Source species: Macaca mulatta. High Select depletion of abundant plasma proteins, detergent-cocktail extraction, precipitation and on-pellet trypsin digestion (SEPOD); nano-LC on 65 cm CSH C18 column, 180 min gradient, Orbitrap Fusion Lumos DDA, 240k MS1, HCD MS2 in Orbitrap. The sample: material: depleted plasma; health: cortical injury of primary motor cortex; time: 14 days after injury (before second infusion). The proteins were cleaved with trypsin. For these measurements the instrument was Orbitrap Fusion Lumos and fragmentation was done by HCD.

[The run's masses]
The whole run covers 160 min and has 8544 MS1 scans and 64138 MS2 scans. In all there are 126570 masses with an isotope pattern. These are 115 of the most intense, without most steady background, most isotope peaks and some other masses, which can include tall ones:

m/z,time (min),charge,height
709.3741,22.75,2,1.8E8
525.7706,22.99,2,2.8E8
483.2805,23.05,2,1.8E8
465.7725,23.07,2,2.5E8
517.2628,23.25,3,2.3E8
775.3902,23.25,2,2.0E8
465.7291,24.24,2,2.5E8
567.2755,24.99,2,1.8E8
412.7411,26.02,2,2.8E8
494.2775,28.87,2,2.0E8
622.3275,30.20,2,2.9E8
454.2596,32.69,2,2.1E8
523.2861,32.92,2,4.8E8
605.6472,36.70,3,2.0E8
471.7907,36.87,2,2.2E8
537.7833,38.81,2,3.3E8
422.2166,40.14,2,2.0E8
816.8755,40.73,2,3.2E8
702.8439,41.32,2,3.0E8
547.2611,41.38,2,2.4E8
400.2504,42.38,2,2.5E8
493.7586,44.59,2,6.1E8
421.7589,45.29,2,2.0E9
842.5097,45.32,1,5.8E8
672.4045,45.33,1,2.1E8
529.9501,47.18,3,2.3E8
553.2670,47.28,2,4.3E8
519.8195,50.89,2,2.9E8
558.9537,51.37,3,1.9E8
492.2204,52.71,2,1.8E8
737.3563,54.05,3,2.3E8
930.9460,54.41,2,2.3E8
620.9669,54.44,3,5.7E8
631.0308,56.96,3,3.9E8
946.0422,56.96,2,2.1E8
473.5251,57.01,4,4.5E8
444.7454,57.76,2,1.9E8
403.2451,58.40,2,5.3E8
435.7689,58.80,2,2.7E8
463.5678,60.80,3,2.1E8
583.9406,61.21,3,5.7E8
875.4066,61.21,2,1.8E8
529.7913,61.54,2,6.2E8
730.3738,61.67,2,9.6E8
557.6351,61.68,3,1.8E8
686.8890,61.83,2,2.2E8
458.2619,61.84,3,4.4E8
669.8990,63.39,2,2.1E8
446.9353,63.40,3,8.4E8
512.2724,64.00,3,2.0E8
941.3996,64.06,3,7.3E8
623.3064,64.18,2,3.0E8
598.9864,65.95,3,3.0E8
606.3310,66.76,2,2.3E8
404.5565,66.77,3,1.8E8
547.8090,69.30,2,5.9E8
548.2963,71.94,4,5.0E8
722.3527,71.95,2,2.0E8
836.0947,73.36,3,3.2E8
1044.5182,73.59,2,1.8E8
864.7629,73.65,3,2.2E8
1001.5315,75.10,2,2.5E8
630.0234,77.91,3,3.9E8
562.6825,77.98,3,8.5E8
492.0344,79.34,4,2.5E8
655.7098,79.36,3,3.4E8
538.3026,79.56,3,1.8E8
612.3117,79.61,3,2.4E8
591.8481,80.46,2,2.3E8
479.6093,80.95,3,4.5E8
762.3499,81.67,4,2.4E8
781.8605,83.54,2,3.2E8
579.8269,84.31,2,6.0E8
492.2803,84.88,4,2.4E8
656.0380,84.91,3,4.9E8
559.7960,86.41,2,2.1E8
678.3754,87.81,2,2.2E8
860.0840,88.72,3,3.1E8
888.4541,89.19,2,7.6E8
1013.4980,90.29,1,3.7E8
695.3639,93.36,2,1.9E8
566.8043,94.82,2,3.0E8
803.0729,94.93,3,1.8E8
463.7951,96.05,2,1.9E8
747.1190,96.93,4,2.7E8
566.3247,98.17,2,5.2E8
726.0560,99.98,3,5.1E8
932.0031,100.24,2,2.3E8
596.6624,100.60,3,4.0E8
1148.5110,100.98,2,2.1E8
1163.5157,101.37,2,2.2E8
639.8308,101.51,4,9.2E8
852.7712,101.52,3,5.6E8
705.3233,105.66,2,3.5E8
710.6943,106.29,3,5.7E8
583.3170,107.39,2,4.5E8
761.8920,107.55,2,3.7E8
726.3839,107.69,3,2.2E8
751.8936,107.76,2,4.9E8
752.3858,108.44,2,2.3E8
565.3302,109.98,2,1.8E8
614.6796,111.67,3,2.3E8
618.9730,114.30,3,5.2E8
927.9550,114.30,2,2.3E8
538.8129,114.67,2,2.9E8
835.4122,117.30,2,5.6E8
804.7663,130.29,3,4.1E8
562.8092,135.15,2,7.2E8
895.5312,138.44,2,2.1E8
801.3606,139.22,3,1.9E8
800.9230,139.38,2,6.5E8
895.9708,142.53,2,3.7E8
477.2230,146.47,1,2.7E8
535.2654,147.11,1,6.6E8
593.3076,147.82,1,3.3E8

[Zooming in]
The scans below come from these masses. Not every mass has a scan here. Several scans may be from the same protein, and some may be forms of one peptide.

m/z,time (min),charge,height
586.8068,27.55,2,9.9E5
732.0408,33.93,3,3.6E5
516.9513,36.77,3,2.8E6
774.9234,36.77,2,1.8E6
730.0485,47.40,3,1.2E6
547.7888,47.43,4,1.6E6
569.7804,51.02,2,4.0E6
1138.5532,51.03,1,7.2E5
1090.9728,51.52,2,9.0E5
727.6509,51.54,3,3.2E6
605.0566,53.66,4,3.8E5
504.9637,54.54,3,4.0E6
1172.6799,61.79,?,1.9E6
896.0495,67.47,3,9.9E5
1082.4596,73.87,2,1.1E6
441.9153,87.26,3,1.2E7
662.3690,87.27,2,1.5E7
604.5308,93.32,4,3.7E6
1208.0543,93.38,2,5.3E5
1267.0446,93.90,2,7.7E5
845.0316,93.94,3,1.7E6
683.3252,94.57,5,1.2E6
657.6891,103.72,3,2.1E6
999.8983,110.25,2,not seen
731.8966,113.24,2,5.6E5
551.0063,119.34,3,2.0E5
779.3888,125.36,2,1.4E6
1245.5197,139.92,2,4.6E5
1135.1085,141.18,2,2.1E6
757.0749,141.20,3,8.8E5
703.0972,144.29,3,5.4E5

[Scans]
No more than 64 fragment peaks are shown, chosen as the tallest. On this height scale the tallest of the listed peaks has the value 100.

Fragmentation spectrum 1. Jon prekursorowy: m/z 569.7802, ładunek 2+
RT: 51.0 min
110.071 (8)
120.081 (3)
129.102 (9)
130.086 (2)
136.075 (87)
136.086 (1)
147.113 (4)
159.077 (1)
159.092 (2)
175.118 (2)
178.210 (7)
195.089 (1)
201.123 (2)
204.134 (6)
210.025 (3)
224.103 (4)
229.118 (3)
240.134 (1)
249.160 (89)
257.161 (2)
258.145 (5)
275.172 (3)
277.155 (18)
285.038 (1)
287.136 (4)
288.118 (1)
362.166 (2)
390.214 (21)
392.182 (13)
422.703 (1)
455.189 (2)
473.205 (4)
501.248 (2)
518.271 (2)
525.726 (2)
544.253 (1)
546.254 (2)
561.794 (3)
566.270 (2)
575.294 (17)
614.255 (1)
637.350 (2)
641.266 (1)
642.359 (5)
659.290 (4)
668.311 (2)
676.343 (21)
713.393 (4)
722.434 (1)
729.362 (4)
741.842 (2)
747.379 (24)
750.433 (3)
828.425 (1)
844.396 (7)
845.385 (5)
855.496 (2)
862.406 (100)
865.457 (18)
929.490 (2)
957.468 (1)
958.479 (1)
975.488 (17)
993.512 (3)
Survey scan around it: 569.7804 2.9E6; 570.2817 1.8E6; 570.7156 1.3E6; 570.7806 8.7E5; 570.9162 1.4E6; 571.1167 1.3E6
Peak identities:
| m/z | ion |
|---|---|
| 862.406 | y8 |
| 249.160 | a2 |
| 136.075 | imm Y |
| 747.379 | y7 |
| 676.343 | y6 |
| 390.214 | y3 |
| 277.155 | b2 |
| 575.294 | y5 |
| 975.488 | y9 |
| 392.182 | b3 |
| 129.102 | y1-H2O |
| 844.396 | y8-H2O |
| 204.134 | y2 |
| 845.385 | y8-NH3 |
| 147.113 | y1 |
| 287.136 | int. TGQ |
| 729.362 | y7-H2O |
| 229.118 | int. LD |
| 518.271 | y4 |
| 201.123 | int. LD-CO |
| 501.248 | y4-NH3 |
| 159.092 | imm W |
| 130.086 | y1-NH3 |
| 546.254 | b5-H2O |
| 159.077 | int. TG |
| 288.118 | int. DAT |
| 422.703 | y8-H2O(2+) |
Possible identities:
1. YLDATGQWGK - 99%
Source protein: Complement C3 (LOC714514, A0A1D5QCC0)

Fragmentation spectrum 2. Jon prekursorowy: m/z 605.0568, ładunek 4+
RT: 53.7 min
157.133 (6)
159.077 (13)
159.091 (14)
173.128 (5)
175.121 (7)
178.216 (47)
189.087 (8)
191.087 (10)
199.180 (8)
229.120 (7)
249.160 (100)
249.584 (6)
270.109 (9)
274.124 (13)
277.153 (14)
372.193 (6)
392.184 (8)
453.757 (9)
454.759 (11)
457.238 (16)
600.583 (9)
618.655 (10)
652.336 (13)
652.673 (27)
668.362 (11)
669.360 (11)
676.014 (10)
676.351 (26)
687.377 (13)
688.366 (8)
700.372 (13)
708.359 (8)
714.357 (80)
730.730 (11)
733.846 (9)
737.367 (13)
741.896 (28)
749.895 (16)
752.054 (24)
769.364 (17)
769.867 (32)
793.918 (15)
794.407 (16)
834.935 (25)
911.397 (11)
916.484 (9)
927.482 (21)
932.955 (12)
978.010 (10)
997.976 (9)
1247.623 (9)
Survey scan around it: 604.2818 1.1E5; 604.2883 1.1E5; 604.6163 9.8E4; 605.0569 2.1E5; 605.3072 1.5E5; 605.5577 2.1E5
Peak identities:
| m/z | ion |
|---|---|
| 249.160 | a2 |
| 714.357 | y19(3+) |
| 741.896 | y13(2+) |
| 652.673 | y17(3+) iso1 |
| 834.935 | y14(2+) |
| 752.054 | y20(3+) |
| 927.482 | y16(2+) |
| 457.238 | y7(2+) |
| 159.091 | imm W |
| 277.153 | b2 |
| 159.077 | int. TG |
| 652.336 | y17(3+) |
| 978.010 | y17(2+) |
| 618.655 | y16(3+) |
| 676.014 | y18(3+) |
| 392.184 | b3 |
| 688.366 | b13(2+) |
| 229.120 | int. LD |
Possible identities:
1. YLDATGQWGKVGVEHRDQVMK - 90%
Source protein: Complement C3 (LOC714514, A0A1D5QCC0)

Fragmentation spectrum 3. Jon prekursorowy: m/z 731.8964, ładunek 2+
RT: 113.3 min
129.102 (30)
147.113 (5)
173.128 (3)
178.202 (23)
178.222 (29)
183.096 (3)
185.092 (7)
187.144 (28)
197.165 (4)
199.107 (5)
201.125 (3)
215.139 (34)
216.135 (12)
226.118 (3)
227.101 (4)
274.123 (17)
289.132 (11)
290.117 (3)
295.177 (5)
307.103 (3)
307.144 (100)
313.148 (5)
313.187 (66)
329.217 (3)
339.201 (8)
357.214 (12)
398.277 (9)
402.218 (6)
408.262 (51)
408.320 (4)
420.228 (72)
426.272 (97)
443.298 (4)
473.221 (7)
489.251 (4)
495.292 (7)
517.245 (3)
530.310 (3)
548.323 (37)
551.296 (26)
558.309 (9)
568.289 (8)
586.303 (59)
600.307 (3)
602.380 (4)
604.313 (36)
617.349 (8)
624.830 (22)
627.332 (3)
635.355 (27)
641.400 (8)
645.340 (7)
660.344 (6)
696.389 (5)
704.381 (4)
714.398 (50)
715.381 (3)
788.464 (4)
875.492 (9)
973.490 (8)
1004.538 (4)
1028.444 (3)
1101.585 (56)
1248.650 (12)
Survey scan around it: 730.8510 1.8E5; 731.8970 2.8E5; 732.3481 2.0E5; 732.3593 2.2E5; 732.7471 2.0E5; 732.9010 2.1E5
Peak identities:
| m/z | ion |
|---|---|
| 1101.585 | y8 |
| 215.139 | b2 |
| 129.102 | y1-H2O |
| 187.144 | a2 |
| 551.296 | y8(2+) |
| 624.830 | y9(2+) |
| 1248.650 | y9 |
| 875.492 | y6 |
| 147.113 | y1 |
| 788.464 | y5 |
| 1004.538 | y7 |
| 602.380 | y4 |
Possible identities:
1. TLFPESWLWRK - 99%
Source protein: Complement C3 (LOC714514, A0A1D5QCC0)

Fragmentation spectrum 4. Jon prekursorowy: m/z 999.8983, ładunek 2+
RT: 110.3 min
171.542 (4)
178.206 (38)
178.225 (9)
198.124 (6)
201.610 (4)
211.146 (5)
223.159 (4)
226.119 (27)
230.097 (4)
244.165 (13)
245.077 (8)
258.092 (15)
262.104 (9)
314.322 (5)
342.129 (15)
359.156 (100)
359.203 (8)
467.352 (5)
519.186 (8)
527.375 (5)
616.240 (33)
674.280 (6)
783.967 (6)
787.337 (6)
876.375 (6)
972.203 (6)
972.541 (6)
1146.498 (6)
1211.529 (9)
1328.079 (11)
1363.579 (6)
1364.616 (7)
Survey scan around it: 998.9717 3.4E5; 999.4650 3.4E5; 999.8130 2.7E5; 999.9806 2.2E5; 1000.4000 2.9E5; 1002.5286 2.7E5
Peak identities:
| m/z | ion |
|---|---|
| 359.156 | y3 |
| 616.240 | y5 |
| 226.119 | int. PQ |
| 342.129 | y3-NH3 |
| 258.092 | int. PC[Carbamidomethyl] |
| 262.104 | y2 |
| 245.077 | y2-NH3 |
| 519.186 | y4 |
| 198.124 | int. PQ-CO |
| 876.375 | b9-H2O |
| 230.097 | int. PC[Carbamidomethyl]-CO |
Possible identities:
1. MSTGMDSLASTDWPC[Carbamidomethyl]PQD - 60%
Source protein: Complement C3 (LOC714514, A0A1D5QCC0), if the peptide is right

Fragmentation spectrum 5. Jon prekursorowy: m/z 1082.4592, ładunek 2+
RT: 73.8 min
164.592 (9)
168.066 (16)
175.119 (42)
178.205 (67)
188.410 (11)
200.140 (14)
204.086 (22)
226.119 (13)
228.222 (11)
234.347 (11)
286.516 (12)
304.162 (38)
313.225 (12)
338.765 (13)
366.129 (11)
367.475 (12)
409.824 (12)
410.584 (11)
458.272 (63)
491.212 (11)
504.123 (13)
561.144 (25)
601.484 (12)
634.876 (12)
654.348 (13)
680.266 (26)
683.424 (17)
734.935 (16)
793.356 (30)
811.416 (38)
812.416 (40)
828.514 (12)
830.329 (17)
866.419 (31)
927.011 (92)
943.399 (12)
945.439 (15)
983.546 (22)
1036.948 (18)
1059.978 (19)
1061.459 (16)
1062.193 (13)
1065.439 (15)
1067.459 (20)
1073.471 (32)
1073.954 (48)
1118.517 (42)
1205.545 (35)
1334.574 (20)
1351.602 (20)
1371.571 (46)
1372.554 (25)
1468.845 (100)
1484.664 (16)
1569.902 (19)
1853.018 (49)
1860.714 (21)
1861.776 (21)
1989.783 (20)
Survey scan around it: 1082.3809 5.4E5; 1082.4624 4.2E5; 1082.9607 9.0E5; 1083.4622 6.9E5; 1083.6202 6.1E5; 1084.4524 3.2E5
Peak identities:
| m/z | ion |
|---|---|
| 1073.954 | precursor-NH3(2+) |
| 1371.571 | b12 |
| 175.119 | y1 |
| 1118.517 | y9 |
| 304.162 | y2 |
| 1205.545 | y10 |
| 1073.471 | precursor-H2O(2+) |
| 866.419 | y15(2+) |
| 793.356 | y6 |
| 680.266 | y5 |
| 561.144 | b5 |
| 1334.574 | y11 |
| 1989.783 | b17 |
| 830.329 | b7 |
| 1484.664 | b13 |
| 504.123 | b4 |
Possible identities:
1. C[Pyro-carbamidomethyl]C[Carbamidomethyl]EAGLRESPVELSC[Carbamidomethyl]EER - 75%
Source protein: Complement C3 (LOC714514, A0A1D5QCC0), if the peptide is right

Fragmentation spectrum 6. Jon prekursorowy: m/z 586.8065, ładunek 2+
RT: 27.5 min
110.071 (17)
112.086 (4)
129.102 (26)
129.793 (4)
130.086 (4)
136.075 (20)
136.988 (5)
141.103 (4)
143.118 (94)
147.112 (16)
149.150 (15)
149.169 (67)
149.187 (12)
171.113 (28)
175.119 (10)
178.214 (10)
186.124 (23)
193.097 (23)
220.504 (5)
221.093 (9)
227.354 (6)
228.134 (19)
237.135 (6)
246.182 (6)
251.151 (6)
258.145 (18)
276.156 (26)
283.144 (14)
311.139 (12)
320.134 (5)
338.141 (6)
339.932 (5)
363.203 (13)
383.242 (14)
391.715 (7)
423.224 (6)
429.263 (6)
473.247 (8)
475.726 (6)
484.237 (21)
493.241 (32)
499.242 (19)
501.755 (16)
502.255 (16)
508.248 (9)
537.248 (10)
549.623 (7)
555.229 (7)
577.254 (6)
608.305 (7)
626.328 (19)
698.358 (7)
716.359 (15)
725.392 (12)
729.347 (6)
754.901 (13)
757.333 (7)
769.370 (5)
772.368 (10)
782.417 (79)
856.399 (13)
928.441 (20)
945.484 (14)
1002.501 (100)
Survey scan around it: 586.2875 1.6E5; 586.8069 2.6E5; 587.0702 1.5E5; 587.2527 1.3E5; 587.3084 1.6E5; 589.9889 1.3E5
Peak identities:
| m/z | ion |
|---|---|
| 1002.501 | y9 |
| 143.118 | a2 |
| 782.417 | y7 |
| 493.241 | y9-NH3(2+) |
| 171.113 | b2 |
| 129.102 | y1-H2O |
| 193.097 | int. GY-CO |
| 136.075 | imm Y |
| 928.441 | y8-NH3 |
| 228.134 | b3 |
| 626.328 | y5 |
| 110.071 | imm H |
| 147.112 | y1 |
| 502.255 | y9(2+) iso1 |
| 501.755 | y9(2+) |
| 383.242 | y3 |
| 945.484 | y8 |
| 363.203 | y6(2+) |
| 725.392 | y6 |
| 772.368 | b8-H2O |
| 221.093 | int. GY |
| 473.247 | y8(2+) |
| 391.715 | y7(2+) |
| 237.135 | int. HV |
| 246.182 | y2 |
| 130.086 | y1-NH3 |
Possible identities:
1. AVGYGVQDHVK - 99%
Source protein: Complement C3 (LOC714514, A0A1D5QCC0)

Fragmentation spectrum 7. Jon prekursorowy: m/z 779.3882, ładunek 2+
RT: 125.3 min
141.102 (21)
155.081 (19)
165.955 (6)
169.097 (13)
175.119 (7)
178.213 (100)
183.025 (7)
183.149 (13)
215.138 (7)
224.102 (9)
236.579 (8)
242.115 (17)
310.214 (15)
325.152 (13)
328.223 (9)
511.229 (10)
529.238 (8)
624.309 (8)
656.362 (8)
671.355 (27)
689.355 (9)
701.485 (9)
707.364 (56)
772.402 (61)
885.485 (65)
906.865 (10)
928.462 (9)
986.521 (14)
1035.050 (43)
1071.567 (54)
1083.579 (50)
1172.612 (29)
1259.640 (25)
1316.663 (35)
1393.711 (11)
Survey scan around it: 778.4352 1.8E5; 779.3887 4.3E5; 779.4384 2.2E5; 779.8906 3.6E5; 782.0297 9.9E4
Peak identities:
| m/z | ion |
|---|---|
| 885.485 | y7 |
| 772.402 | y6 |
| 707.364 | y12(2+) |
| 1071.567 | y8 |
| 1316.663 | y11 |
| 1172.612 | y9 |
| 671.355 | y5 |
| 1259.640 | y10 |
| 155.081 | int. PG |
| 242.115 | b3 |
| 224.102 | b3-H2O |
| 529.238 | int. PGSTW |
| 175.119 | y1 |
| 215.138 | int. LT |
Possible identities:
1. GSPGSTWLTSYVFR - 99%
Source protein: Complement C3 (LOC714514, A0A1D5QCC0)

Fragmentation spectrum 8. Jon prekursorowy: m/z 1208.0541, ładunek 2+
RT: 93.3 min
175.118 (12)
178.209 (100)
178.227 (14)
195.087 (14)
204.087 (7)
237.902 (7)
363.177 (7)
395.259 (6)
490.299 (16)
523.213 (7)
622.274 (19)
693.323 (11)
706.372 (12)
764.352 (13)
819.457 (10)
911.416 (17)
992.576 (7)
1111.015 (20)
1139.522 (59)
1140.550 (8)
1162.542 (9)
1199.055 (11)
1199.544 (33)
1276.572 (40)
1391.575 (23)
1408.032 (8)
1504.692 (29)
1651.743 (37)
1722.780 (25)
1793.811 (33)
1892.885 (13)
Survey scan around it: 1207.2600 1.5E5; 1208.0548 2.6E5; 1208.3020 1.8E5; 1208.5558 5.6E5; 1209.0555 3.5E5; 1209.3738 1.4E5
Peak identities:
| m/z | ion |
|---|---|
| 1139.522 | b11 |
| 1276.572 | y10 |
| 1651.743 | y13 |
| 1199.544 | precursor-NH3(2+) |
| 1793.811 | y15 |
| 1504.692 | y12 |
| 1722.780 | y14 |
| 1111.015 | y19(2+) |
| 622.274 | b6 |
| 911.416 | b9 |
| 490.299 | y4 |
| 195.087 | b2 |
| 764.352 | b8 |
| 1892.885 | y16 |
| 706.372 | y6 |
| 175.118 | y1 |
| 693.323 | b7 |
| 1199.055 | precursor-H2O(2+) |
| 819.457 | y7 |
| 523.213 | b5 |
| 363.177 | b4 |
Possible identities:
1. HGPAC[Carbamidomethyl]VAAFLDC[Carbamidomethyl]C[Carbamidomethyl]HLSETLTR - 99%
Source protein: Complement C3 (LOC714514, A0A1D5QCC0)

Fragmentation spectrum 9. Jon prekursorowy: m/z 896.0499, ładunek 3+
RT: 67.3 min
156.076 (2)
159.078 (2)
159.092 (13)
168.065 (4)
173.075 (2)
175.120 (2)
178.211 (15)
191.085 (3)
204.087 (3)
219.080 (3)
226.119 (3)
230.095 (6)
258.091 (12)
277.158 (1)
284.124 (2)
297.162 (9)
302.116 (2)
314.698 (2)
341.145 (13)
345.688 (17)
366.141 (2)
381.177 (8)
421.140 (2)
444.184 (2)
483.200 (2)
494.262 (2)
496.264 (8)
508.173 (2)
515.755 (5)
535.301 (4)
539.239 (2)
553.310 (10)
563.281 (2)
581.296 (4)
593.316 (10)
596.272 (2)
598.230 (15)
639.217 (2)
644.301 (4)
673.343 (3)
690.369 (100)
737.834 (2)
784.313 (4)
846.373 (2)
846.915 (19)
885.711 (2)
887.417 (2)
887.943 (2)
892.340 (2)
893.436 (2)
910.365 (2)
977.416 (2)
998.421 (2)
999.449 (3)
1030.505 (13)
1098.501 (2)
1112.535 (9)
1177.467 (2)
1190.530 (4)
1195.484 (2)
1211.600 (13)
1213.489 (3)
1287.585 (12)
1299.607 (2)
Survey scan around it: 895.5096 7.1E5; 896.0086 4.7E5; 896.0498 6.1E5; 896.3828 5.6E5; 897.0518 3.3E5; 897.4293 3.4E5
Peak identities:
| m/z | ion |
|---|---|
| 690.369 | y6 |
| 345.688 | y6(2+) |
| 598.230 | int. PC[Carbamidomethyl]PQD |
| 159.092 | imm W |
| 341.145 | int. PQD |
| 1030.505 | y9 |
| 1287.585 | y11 |
| 258.091 | int. PC[Carbamidomethyl] |
| 593.316 | y5 |
| 297.162 | y5(2+) |
| 496.264 | y4 |
| 230.095 | int. PC[Carbamidomethyl]-CO |
| 515.755 | y9(2+) |
| 535.301 | int. PPPSR |
| 644.301 | y11(2+) |
| 1190.530 | y10 |
| 219.080 | b2 |
| 673.343 | y6-NH3 |
| 191.085 | a2 |
| 226.119 | int. PQ |
| 421.140 | int. TGM[Oxidation]D |
| 910.365 | b9 |
| 302.116 | b3-H2O |
| 156.076 | y1 |
| 159.078 | int. TG |
| 639.217 | b6 |
| 483.200 | int. PC[Carbamidomethyl]PQ |
Possible identities:
1. MSTGM[Oxidation]DSLASTDWPC[Carbamidomethyl]PQDPPPSRH - 90%
Source protein: Complement C3 (LOC714514, A0A1D5QCC0)

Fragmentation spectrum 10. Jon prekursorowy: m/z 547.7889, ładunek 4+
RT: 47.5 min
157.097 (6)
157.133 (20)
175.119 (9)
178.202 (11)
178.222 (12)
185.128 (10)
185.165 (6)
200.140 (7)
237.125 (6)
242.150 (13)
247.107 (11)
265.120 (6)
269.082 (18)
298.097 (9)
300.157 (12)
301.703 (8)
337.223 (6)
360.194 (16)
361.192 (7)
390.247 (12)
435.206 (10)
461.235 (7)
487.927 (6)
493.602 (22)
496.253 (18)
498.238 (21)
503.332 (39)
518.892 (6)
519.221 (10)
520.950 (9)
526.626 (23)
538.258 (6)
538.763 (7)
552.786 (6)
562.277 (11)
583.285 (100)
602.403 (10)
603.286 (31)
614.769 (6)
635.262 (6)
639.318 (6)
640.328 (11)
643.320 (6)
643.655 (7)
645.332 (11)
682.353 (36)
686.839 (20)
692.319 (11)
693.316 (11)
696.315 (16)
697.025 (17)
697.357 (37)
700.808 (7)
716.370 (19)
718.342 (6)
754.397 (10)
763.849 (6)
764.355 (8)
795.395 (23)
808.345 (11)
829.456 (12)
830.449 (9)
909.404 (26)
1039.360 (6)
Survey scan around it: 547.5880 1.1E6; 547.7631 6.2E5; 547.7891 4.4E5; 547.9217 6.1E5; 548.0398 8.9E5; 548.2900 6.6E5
Peak identities:
| m/z | ion |
|---|---|
| 583.285 | y5 |
| 697.357 | b12(2+) |
| 682.353 | y6 |
| 496.253 | y4 |
| 697.025 | y18(3+) |
| 640.328 | b11(2+) |
| 175.119 | y1 |
| 461.235 | b8(2+) |
| 157.097 | b2 |
Possible identities:
1. VGVEHRDQVMKNIVSGYTR - 99%
Source protein: Complement C3 (LOC714514, A0A1D5QCC0)

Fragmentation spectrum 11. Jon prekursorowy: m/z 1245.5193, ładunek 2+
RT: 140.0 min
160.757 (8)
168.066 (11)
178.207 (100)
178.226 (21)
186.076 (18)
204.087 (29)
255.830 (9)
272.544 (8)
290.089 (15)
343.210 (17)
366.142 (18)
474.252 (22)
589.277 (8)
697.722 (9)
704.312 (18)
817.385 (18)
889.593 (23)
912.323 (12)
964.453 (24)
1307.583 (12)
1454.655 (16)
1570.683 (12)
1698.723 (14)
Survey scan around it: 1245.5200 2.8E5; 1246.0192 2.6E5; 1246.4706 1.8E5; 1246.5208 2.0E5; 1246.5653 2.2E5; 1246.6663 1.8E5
Peak identities:
| m/z | ion |
|---|---|
| 964.453 | y8 |
| 474.252 | y4 |
| 817.385 | y7 |
| 704.312 | y6 |
| 343.210 | y3 |
| 1454.655 | y12 |
| 1698.723 | y14 |
| 1307.583 | y11 |
| 589.277 | y5 |
Possible identities:
1. LGTM[Oxidation]DEEEDFDDLFLDDMPAR - 90%
Source protein: Complement C3 (LOC714514, A0A1D5QCC0)

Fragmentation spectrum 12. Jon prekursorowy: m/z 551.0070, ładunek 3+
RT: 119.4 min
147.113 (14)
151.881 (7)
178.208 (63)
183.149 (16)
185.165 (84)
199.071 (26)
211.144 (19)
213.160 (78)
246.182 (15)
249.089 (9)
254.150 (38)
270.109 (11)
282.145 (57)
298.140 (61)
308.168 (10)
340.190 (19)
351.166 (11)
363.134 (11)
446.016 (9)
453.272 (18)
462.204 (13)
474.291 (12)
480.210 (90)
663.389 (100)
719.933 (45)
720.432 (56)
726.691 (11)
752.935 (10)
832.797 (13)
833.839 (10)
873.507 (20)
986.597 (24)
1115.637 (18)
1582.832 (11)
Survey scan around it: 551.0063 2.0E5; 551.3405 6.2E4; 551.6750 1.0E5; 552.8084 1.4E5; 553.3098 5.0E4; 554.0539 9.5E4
Peak identities:
| m/z | ion |
|---|---|
| 663.389 | y12(2+) |
| 185.165 | a2 |
| 213.160 | b2 |
| 720.432 | y13(2+) iso1 |
| 719.933 | y13(2+) |
| 986.597 | y9 |
| 873.507 | y8 |
| 211.144 | int. LP |
| 340.190 | int. PLE |
| 453.272 | int. LPLE |
| 1115.637 | y10 |
| 183.149 | int. LP-CO |
| 246.182 | y2 |
| 147.113 | y1 |
| 474.291 | y4 |
Possible identities:
1. VLLPLEIGKVDVEVK - 99%
Source protein: Complement C3 (LOC714514, A0A1D5QCC0)

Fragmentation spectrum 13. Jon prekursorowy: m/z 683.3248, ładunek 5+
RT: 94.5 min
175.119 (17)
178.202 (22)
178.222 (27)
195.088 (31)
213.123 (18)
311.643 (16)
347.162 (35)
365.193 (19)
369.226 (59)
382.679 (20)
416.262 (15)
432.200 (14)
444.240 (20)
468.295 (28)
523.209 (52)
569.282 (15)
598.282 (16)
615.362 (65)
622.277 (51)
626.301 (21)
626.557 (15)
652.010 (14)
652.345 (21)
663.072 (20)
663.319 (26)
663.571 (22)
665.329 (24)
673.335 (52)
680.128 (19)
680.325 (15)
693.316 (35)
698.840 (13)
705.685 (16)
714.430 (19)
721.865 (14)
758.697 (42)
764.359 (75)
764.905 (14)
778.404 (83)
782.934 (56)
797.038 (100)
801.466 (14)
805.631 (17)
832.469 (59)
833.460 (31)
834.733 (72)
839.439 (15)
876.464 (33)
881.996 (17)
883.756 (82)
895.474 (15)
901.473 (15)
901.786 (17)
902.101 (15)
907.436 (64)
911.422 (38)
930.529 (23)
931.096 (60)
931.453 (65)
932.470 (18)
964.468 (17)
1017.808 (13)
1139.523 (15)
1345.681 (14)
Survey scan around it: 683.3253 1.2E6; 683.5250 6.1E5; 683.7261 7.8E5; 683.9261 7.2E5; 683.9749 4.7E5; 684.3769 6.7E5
Compared with scan 8, this peptide measures about 997.49 Da heavier. The peaks in common include that scan's b2, b5, b6, b7, b8, b9, b11 and y1.
Peak identities:
| m/z | ion |
|---|---|
| 797.038 | y19(3+) |
| 883.756 | y21(3+) |
| 764.359 | b8 |
| 834.733 | y20(3+) |
| 907.436 | y22(3+) |
| 523.209 | b5 |
| 622.277 | b6 |
| 758.697 | y18(3+) |
| 911.422 | b9 |
| 347.162 | b7(2+) |
| 693.316 | b7 |
| 195.088 | b2 |
| 652.345 | y16(3+) iso1 |
| 444.240 | y7(2+) |
| 382.679 | b8(2+) |
| 175.119 | y1 |
| 311.643 | b6(2+) |
| 416.262 | y3 |
| 1139.523 | b11 |
| 652.010 | y16(3+) |
Possible identities:
1. HGPAC[Carbamidomethyl]VAAFLDC[Carbamidomethyl]C[Carbamidomethyl]HLSETLTREAREDQLR - 90%
Source protein: Complement C3 (LOC714514, A0A1D5QCC0)

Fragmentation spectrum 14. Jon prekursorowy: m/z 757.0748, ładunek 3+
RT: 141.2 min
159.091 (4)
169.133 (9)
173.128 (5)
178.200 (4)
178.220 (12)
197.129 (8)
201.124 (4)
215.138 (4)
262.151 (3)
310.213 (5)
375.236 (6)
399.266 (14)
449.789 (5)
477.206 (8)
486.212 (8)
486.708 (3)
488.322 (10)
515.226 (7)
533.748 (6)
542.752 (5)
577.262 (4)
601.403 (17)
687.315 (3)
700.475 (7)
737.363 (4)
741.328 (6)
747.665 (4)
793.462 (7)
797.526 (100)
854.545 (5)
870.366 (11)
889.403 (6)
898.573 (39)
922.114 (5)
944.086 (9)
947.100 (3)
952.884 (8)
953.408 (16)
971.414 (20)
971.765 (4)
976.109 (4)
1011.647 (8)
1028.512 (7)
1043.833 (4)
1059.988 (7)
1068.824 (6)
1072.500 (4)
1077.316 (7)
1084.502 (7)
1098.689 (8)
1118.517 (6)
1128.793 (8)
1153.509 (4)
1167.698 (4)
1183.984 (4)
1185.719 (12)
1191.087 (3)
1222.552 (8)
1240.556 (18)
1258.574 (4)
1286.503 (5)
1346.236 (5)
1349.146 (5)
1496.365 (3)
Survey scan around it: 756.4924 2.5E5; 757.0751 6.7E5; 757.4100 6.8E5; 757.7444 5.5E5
Peak identities:
| m/z | ion |
|---|---|
| 797.526 | y7 |
| 898.573 | y8 |
| 971.414 | b9 |
| 1240.556 | b12-H2O |
| 601.403 | y5 |
| 953.408 | b9-H2O |
| 399.266 | y7(2+) |
| 1185.719 | y11 |
| 870.366 | b8 |
| 488.322 | y4 |
| 169.133 | a2 |
| 197.129 | b2 |
| 1011.647 | y9 |
| 1098.689 | y10 |
| 515.226 | b5 |
| 1084.502 | b10 |
| 700.475 | y6 |
| 741.328 | b7 |
| 375.236 | y3 |
| 173.128 | int. LS-CO |
| 449.789 | y8(2+) |
| 310.213 | int. PVI |
| 1258.574 | b12 |
| 1153.509 | b11-H2O |
| 215.138 | int. TL |
| 201.124 | int. LS |
| 262.151 | y2 |
Possible identities:
1. VPTGC[Carbamidomethyl]PEQ[Deamidated]TLSSLTPVIILSR - 95%
Source protein: Complement C3 (LOC714514, A0A1D5QCC0)

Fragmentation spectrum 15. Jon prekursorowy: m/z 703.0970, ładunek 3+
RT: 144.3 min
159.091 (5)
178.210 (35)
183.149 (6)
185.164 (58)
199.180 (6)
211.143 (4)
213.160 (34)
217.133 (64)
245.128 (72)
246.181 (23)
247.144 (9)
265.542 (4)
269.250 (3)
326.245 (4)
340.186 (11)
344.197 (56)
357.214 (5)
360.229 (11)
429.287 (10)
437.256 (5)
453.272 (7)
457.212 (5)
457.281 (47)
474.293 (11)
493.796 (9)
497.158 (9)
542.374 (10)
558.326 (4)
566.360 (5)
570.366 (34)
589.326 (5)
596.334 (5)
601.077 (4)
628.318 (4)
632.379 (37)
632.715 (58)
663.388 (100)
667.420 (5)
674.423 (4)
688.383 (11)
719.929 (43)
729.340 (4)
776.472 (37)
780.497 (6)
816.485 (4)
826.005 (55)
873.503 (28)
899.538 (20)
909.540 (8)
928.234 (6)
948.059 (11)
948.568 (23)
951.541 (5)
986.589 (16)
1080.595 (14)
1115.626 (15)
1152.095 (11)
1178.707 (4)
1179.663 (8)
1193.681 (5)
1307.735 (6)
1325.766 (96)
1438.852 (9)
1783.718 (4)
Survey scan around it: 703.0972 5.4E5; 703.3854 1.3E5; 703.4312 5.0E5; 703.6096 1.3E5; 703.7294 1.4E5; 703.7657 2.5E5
Compared with scan 12, the neutral mass is about 456.27 Da heavier. Shared peaks include that scan's y2, y4, y8, y9, y10, y12(2+) and y13(2+).
Peak identities:
| m/z | ion |
|---|---|
| 663.388 | y12(2+) |
| 1325.766 | y12 |
| 245.128 | int. PF |
| 217.133 | int. PF-CO |
| 185.164 | a2 |
| 632.715 | y17(3+) iso1 |
| 344.197 | int. VPF |
| 826.005 | y15(2+) |
| 457.281 | b4 |
| 719.929 | y13(2+) |
| 776.472 | y14(2+) |
| 632.379 | y17(3+) |
| 213.160 | b2 |
| 570.366 | int. PFVLL |
| 873.503 | y8 |
| 246.181 | y2 |
| 948.568 | y17(2+) iso1 |
| 899.538 | y16(2+) |
| 986.589 | y9 |
| 1115.626 | y10 |
| 688.383 | y6 |
| 360.229 | int. FVL |
| 340.186 | int. PLE |
| 474.293 | y4 |
| 948.059 | y17(2+) |
| 429.287 | a4 |
| 493.796 | y9(2+) |
| 1438.852 | y13 |
| 247.144 | int. FV |
| 453.272 | int. LPLE |
| 183.149 | int. LP-CO |
| 437.256 | y8(2+) |
| 667.420 | int. PFVLLP |
| 357.214 | y3-H2O |
| 326.245 | int. VLL |
| 816.485 | y7 |
| 211.143 | int. LP |
Possible identities:
1. IVPFVLLPLEIGKVDVEVK - 99%
Source protein: Complement C3 (LOC714514, A0A1D5QCC0)

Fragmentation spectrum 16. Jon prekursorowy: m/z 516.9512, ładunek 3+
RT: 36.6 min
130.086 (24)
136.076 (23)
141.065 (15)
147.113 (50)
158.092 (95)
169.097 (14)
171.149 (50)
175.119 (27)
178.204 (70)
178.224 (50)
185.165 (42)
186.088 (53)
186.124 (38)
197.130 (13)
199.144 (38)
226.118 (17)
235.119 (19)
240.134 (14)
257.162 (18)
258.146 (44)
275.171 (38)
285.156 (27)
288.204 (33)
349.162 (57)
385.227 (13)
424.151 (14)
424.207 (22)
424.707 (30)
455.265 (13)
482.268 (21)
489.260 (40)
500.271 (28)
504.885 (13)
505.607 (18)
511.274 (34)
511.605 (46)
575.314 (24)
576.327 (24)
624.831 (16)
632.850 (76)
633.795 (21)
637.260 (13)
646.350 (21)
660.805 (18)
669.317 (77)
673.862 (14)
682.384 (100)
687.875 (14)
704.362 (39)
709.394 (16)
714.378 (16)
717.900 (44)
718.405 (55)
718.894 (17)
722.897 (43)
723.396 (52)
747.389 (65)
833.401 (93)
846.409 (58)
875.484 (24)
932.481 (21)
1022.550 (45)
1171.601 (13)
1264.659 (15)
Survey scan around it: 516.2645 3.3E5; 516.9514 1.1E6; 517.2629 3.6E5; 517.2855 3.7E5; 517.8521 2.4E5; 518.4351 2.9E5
Peak identities:
| m/z | ion |
|---|---|
| 682.384 | y11(2+) |
| 158.092 | a2 |
| 632.850 | y10(2+) |
| 747.389 | y6 |
| 718.405 | y12(2+) iso1 |
| 186.088 | b2 |
| 147.113 | y1 |
| 511.605 | precursor-NH3(3+) iso1 |
| 1022.550 | y8 |
| 258.146 | y2-NH3 |
| 717.900 | y12(2+) |
| 275.171 | y2 |
| 511.274 | precursor-NH3(3+) |
| 500.271 | y4-NH3 |
| 285.156 | b3 |
| 130.086 | y1-NH3 |
| 875.484 | y7 |
| 257.162 | a3 |
| 709.394 | y12-NH3(2+) |
Possible identities:
1. NAVNKFKTELEQK - 99%
Source protein: Complement C3 (LOC714514, A0A1D5QCC0)

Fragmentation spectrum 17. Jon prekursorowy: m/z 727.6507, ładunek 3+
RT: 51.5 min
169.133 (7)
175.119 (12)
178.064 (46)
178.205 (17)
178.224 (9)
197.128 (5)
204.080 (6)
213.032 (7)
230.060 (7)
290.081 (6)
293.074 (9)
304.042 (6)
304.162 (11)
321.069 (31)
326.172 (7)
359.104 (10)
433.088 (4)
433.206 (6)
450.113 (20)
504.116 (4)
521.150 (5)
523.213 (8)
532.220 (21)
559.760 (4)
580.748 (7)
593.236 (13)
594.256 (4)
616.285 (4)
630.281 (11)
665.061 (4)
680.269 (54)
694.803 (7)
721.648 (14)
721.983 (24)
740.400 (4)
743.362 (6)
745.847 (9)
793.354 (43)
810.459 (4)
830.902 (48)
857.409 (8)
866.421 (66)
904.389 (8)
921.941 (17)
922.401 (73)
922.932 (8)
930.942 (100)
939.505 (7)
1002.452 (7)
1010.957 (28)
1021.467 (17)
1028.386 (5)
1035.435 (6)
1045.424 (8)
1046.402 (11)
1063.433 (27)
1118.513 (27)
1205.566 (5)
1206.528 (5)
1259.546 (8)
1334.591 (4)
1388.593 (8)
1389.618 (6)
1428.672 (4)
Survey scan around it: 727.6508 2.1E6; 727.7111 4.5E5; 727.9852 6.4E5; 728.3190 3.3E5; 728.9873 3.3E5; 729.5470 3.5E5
Peak identities:
| m/z | ion |
|---|---|
| 930.942 | y16(2+) |
| 922.401 | y7 |
| 866.421 | y15(2+) |
| 680.269 | y5 |
| 830.902 | y14(2+) |
| 793.354 | y6 |
| 321.069 | b2 |
| 1010.957 | y17(2+) |
| 1118.513 | y9 |
| 1063.433 | b9 |
| 721.983 | precursor-NH3(3+) |
| 532.220 | b9(2+) |
| 450.113 | b3 |
| 921.941 | y16-H2O(2+) |
| 1021.467 | y8 |
| 721.648 | precursor-H2O(3+) |
| 593.236 | y4 |
| 175.119 | y1 |
| 304.162 | y2 |
| 1046.402 | b9-NH3 |
| 630.281 | b11(2+) |
| 293.074 | a2 |
| 745.847 | y12(2+) |
| 1388.593 | b12 |
| 523.213 | b9-H2O(2+) |
| 857.409 | y15-H2O(2+) |
| 904.389 | y7-H2O |
| 1045.424 | b9-H2O |
| 1259.546 | b11 |
| 326.172 | int. PVE |
| 1002.452 | y17-NH3(2+) |
| 694.803 | b12(2+) |
| 580.748 | b10(2+) |
| 169.133 | int. PV-CO |
| 290.081 | int. C[Carbamidomethyl]E |
| 433.206 | y3 |
| 1035.435 | a9 |
| 521.150 | b4 |
| 197.128 | int. PV |
| 1334.591 | y11 |
| 559.760 | y9(2+) |
Possible identities:
1. C[Carbamidomethyl]C[Carbamidomethyl]EAGLRESPVELSC[Carbamidomethyl]EER - 99%
Source protein: Complement C3 (LOC714514, A0A1D5QCC0)

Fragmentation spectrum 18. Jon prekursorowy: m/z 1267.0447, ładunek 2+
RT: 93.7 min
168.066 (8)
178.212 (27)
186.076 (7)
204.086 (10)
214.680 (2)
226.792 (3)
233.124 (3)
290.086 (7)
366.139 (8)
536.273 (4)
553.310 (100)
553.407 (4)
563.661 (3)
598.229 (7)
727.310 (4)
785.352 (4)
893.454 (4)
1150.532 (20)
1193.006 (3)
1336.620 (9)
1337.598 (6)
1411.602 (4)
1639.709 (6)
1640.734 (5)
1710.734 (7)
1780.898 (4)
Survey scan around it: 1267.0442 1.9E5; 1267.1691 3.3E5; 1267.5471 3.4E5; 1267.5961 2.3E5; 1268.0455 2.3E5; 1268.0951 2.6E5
Peak identities:
| m/z | ion |
|---|---|
| 553.310 | y5 |
| 1150.532 | y10 |
| 1336.620 | y11 |
| 1710.734 | y15 |
| 598.229 | int. PC[Carbamidomethyl]PQD |
| 1639.709 | y14 |
| 536.273 | y5-NH3 |
| 893.454 | y8 |
| 1193.006 | y22-NH3(2+) |
Possible identities:
1. MSTGMDSLASTDWPC[Carbamidomethyl]PQDPPPSR - 90%
Source protein: Complement C3 (LOC714514, A0A1D5QCC0)

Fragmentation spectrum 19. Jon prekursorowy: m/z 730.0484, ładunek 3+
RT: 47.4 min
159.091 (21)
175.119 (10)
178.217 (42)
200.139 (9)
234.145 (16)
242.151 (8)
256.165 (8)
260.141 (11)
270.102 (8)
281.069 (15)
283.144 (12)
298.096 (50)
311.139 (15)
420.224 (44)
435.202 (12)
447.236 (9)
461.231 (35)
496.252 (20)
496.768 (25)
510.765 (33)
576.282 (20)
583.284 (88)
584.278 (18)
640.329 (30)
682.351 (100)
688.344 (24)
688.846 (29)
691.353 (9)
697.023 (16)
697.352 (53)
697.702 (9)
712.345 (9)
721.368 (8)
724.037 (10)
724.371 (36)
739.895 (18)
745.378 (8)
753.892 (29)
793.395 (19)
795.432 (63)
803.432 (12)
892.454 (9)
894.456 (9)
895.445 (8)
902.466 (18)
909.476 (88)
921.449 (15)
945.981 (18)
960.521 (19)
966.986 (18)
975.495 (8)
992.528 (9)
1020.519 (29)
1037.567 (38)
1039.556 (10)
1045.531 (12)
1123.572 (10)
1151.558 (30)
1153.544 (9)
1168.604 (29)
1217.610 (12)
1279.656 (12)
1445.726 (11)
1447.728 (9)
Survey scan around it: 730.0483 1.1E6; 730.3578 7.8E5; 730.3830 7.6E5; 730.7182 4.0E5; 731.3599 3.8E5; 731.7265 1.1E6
Same neutral mass as scan 10, at another charge and at about the same time. Recurring here: that scan's b8(2+), b11(2+), b12(2+), y1, y4, y5, y6 and y18(3+).
Peak identities:
| m/z | ion |
|---|---|
| 682.351 | y6 |
| 909.476 | y8 |
| 583.284 | y5 |
| 795.432 | y7 |
| 697.352 | b12(2+) |
| 1037.567 | y9 |
| 724.371 | precursor-NH3(3+) |
| 461.231 | b8(2+) |
| 510.765 | b9(2+) |
| 640.329 | b11(2+) |
| 1151.558 | b10 |
| 1020.519 | b9 |
| 753.892 | b13(2+) |
| 1168.604 | y10 |
| 688.846 | b12-NH3(2+) |
| 688.344 | b12-H2O(2+) |
| 496.252 | y4 |
| 576.282 | b10(2+) |
| 793.395 | b7 |
| 902.466 | y15(2+) |
| 966.986 | y16(2+) |
| 697.023 | y18(3+) |
| 921.449 | b8 |
| 283.144 | y5-H2O(2+) |
| 1279.656 | b11 |
| 803.432 | b14(2+) |
| 260.141 | int. MK |
| 175.119 | y1 |
| 724.037 | precursor-H2O(3+) |
| 1123.572 | a10 |
| 992.528 | a9 |
| 892.454 | y8-NH3 |
| 256.165 | b3 |
| 745.378 | b13-NH3(2+) |
Possible identities:
1. VGVEHRDQVMKNIVSGYTR - 99%
Source protein: Complement C3 (LOC714514, A0A1D5QCC0)

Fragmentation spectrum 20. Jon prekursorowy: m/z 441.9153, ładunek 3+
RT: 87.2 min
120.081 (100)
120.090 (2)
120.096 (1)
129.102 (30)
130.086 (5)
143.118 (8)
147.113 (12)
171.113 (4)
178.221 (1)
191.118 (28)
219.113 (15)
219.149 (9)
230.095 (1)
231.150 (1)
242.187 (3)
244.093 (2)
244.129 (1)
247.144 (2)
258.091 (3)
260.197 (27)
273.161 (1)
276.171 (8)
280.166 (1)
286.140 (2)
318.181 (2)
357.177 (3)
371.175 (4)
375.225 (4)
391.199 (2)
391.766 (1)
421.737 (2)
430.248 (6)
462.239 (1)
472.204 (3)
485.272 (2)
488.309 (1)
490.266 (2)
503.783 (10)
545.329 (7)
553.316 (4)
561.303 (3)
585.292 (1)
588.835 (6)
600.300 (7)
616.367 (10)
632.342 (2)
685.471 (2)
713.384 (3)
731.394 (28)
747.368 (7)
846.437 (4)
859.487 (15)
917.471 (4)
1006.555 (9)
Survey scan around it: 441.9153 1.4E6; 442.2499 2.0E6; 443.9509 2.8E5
Peak identities:
| m/z | ion |
|---|---|
| 120.081 | imm F |
| 129.102 | y1-H2O |
| 191.118 | a2 |
| 731.394 | y7 |
| 260.197 | y2 |
| 859.487 | y8 |
| 219.113 | b2 |
| 147.113 | y1 |
| 503.783 | y9(2+) |
| 616.367 | y6 |
| 219.149 | int. VF-CO |
| 1006.555 | y9 |
| 143.118 | int. AV-CO |
| 276.171 | int. FK |
| 545.329 | y5 |
| 588.835 | y11(2+) |
| 430.248 | y8(2+) |
| 130.086 | y1-NH3 |
| 553.316 | y10(2+) |
| 375.225 | y3 |
| 171.113 | int. AV |
| 357.177 | int. DAGL |
| 713.384 | y7-H2O |
| 242.187 | y2-H2O |
| 286.140 | int. GLD |
| 318.181 | b3 |
| 391.199 | int. FKD |
| 247.144 | int. VF |
| 490.266 | int. VFKD |
| 421.737 | y8-NH3(2+) |
| 244.093 | int. DAG |
| 244.129 | int. KD |
| 488.309 | y4 |
| 462.239 | int. FKDA |
Possible identities:
1. FAVFKDAGLDLK - 99%
Source protein: Complement C3 (LOC714514, A0A1D5QCC0)

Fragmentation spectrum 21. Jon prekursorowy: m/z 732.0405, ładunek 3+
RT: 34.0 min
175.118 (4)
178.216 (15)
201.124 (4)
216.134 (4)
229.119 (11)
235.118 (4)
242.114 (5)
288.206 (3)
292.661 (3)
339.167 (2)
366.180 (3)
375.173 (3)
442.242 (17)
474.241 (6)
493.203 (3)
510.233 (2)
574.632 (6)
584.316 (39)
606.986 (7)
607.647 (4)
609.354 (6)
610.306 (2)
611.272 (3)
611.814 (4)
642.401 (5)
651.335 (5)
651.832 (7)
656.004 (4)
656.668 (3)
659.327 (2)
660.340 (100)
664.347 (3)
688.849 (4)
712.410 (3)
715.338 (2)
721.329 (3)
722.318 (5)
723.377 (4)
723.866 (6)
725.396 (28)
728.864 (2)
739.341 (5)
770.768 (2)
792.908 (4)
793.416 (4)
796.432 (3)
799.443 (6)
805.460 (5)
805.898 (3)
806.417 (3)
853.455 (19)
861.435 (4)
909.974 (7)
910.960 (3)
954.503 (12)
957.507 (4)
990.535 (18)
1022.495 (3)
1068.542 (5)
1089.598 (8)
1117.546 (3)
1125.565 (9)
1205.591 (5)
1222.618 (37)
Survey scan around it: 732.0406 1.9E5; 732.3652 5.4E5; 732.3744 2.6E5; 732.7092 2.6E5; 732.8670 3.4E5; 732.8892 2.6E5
Peak identities:
| m/z | ion |
|---|---|
| 584.316 | y6 |
| 853.455 | y9-NH3 |
| 229.119 | b2 |
| 909.974 | y17(2+) |
| 474.241 | b8-NH3(2+) |
| 799.443 | y8 |
| 957.507 | y10 |
| 656.004 | y18(3+) |
| 175.118 | y1 |
| 793.416 | y15(2+) iso1 |
| 201.124 | a2 |
| 861.435 | y16(2+) |
| 792.908 | y15(2+) |
| 664.347 | y13(2+) |
| 1117.546 | y11 |
| 712.410 | y7 |
| 805.898 | b14(2+) |
| 292.661 | y6(2+) |
| 610.306 | b5 |
| 728.864 | y14(2+) |
Possible identities:
1. VEFPHKEPLC[Carbamidomethyl]SASKPGAPSR - 99%
Source protein: Complement C3 (LOC714514, A0A1D5QCC0)

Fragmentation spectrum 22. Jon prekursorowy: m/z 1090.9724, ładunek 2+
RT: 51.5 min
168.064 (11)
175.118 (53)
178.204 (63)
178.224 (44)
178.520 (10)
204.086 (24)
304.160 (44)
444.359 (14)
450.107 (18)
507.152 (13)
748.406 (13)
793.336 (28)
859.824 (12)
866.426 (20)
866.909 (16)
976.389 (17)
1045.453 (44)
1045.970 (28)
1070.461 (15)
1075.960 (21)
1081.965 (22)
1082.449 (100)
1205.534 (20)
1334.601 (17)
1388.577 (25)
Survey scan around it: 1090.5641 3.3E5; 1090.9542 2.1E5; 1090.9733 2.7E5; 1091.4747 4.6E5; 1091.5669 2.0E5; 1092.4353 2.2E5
Same neutral mass as scan 17, in a different charge state and at about the same time. Recurring here: that scan's b3, b12, y1, y2, y6, y11 and y15(2+).
Peak identities:
| m/z | ion |
|---|---|
| 1082.449 | precursor-NH3(2+) |
| 175.118 | y1 |
| 304.160 | y2 |
| 793.336 | y6 |
| 1388.577 | b12 |
| 1081.965 | precursor-H2O(2+) |
| 1205.534 | y10 |
| 866.426 | y15(2+) |
| 450.107 | b3 |
| 976.389 | b8 |
| 1334.601 | y11 |
Possible identities:
1. C[Carbamidomethyl]C[Carbamidomethyl]EAGLRESPVELSC[Carbamidomethyl]EER - 90%
Source protein: Complement C3 (LOC714514, A0A1D5QCC0)

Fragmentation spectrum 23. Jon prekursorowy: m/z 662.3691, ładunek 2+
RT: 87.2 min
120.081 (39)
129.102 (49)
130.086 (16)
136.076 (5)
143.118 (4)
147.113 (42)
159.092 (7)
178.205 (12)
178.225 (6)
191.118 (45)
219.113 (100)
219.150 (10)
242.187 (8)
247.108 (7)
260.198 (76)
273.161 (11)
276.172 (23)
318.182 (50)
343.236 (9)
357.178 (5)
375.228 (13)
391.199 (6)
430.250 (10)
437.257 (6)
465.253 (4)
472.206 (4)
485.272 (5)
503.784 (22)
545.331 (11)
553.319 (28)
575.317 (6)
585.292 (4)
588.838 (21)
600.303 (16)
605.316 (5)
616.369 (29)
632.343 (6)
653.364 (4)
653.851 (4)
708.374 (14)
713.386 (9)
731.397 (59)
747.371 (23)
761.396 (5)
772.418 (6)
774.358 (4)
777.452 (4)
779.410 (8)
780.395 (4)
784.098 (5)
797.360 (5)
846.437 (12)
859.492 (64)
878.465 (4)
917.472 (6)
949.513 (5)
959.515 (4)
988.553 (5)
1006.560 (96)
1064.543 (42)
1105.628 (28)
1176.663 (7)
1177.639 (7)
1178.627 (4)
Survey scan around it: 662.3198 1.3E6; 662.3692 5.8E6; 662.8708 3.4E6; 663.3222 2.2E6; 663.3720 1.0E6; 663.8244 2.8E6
The same neutral mass as scan 20, at another charge and at about the same time. The peaks in common include scan 20's y6, y7, y8, y8(2+), y9, y9(2+), y10(2+) and y11(2+).
Peak identities:
| m/z | ion |
|---|---|
| 219.113 | b2 |
| 1006.560 | y9 |
| 260.198 | y2 |
| 859.492 | y8 |
| 731.397 | y7 |
| 318.182 | b3 |
| 129.102 | y1-H2O |
| 191.118 | a2 |
| 147.113 | y1 |
| 1064.543 | b10 |
| 120.081 | imm F |
| 616.369 | y6 |
| 1105.628 | y10 |
| 553.319 | y10(2+) |
| 276.172 | int. FK |
| 503.784 | y9(2+) |
| 588.838 | y11(2+) |
| 130.086 | y1-NH3 |
| 708.374 | b6 |
| 375.228 | y3 |
| 545.331 | y5 |
| 430.250 | y8(2+) |
| 713.386 | y7-H2O |
| 779.410 | b7 |
| 242.187 | y2-H2O |
| 1177.639 | b11 |
| 1176.663 | y11 |
| 437.257 | a4 |
| 391.199 | int. FKD |
| 761.396 | b7-H2O |
| 949.513 | b9 |
| 988.553 | y9-H2O |
| 357.178 | int. DAGL |
| 653.364 | precursor-H2O(2+) |
| 465.253 | b4 |
Possible identities:
1. FAVFKDAGLDLK - 99%
Source protein: Complement C3 (LOC714514, A0A1D5QCC0)

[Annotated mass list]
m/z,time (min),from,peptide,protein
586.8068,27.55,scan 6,AVGYGVQDHVK,Complement C3 (A0A1D5QCC0)
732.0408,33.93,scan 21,VEFPHKEPLC[Carbamidomethyl]SASKPGAPSR,Complement C3 (A0A1D5QCC0)
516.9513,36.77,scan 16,NAVNKFKTELEQK,Complement C3 (A0A1D5QCC0)
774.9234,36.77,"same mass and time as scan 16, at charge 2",NAVNKFKTELEQK,Complement C3 (A0A1D5QCC0)
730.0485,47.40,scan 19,VGVEHRDQVMKNIVSGYTR,Complement C3 (A0A1D5QCC0)
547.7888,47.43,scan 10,VGVEHRDQVMKNIVSGYTR,Complement C3 (A0A1D5QCC0)
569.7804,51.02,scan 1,YLDATGQWGK,Complement C3 (A0A1D5QCC0)
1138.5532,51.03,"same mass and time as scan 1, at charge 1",YLDATGQWGK,Complement C3 (A0A1D5QCC0)
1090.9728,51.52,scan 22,C[Carbamidomethyl]C[Carbamidomethyl]EAGLRESPVELSC[Carbamidomethyl]EER,Complement C3 (A0A1D5QCC0)
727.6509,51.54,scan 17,C[Carbamidomethyl]C[Carbamidomethyl]EAGLRESPVELSC[Carbamidomethyl]EER,Complement C3 (A0A1D5QCC0)
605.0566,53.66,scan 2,YLDATGQWGKVGVEHRDQVMK,Complement C3 (A0A1D5QCC0)
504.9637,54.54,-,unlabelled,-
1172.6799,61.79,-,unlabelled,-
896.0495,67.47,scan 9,MSTGM[Oxidation]DSLASTDWPC[Carbamidomethyl]PQDPPPSRH,Complement C3 (A0A1D5QCC0)
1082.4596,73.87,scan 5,C[Pyro-carbamidomethyl]C[Carbamidomethyl]EAGLRESPVELSC[Carbamidomethyl]EER (uncertain),"Complement C3 (A0A1D5QCC0), if the peptide is right"
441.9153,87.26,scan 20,FAVFKDAGLDLK,Complement C3 (A0A1D5QCC0)
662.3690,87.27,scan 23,FAVFKDAGLDLK,Complement C3 (A0A1D5QCC0)
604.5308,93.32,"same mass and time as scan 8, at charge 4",HGPAC[Carbamidomethyl]VAAFLDC[Carbamidomethyl]C[Carbamidomethyl]HLSETLTR,Complement C3 (A0A1D5QCC0)
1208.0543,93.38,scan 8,HGPAC[Carbamidomethyl]VAAFLDC[Carbamidomethyl]C[Carbamidomethyl]HLSETLTR,Complement C3 (A0A1D5QCC0)
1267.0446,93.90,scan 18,MSTGMDSLASTDWPC[Carbamidomethyl]PQDPPPSR,Complement C3 (A0A1D5QCC0)
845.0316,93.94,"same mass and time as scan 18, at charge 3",MSTGMDSLASTDWPC[Carbamidomethyl]PQDPPPSR,Complement C3 (A0A1D5QCC0)
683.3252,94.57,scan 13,HGPAC[Carbamidomethyl]VAAFLDC[Carbamidomethyl]C[Carbamidomethyl]HLSETLTREAREDQLR,Complement C3 (A0A1D5QCC0)
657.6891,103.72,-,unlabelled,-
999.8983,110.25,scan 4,MSTGMDSLASTDWPC[Carbamidomethyl]PQD (uncertain),"Complement C3 (A0A1D5QCC0), if the peptide is right"
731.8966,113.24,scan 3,TLFPESWLWRK,Complement C3 (A0A1D5QCC0)
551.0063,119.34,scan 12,VLLPLEIGKVDVEVK,Complement C3 (A0A1D5QCC0)
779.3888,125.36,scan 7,GSPGSTWLTSYVFR,Complement C3 (A0A1D5QCC0)
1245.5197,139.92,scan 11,LGTM[Oxidation]DEEEDFDDLFLDDMPAR,Complement C3 (A0A1D5QCC0)
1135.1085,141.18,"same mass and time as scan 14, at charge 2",VPTGC[Carbamidomethyl]PEQ[Deamidated]TLSSLTPVIILSR,Complement C3 (A0A1D5QCC0)
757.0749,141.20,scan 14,VPTGC[Carbamidomethyl]PEQ[Deamidated]TLSSLTPVIILSR,Complement C3 (A0A1D5QCC0)
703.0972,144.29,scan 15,IVPFVLLPLEIGKVDVEVK,Complement C3 (A0A1D5QCC0)

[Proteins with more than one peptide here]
- Scans 1, 2, 3, 6, 7, 8, 9, 10, 11, 12, 13, 14, 15, 16, 17, 18, 19, 20, 21, 22 and 23: 18 peptides of Complement C3 (LOC714514, A0A1D5QCC0). These scans cover residues 726-761, 773-803, 809-869, 956-975, 987-1016, 1091-1140 and 1156-1169 of its 1747 residues. Scans 4 and 5 may belong here too.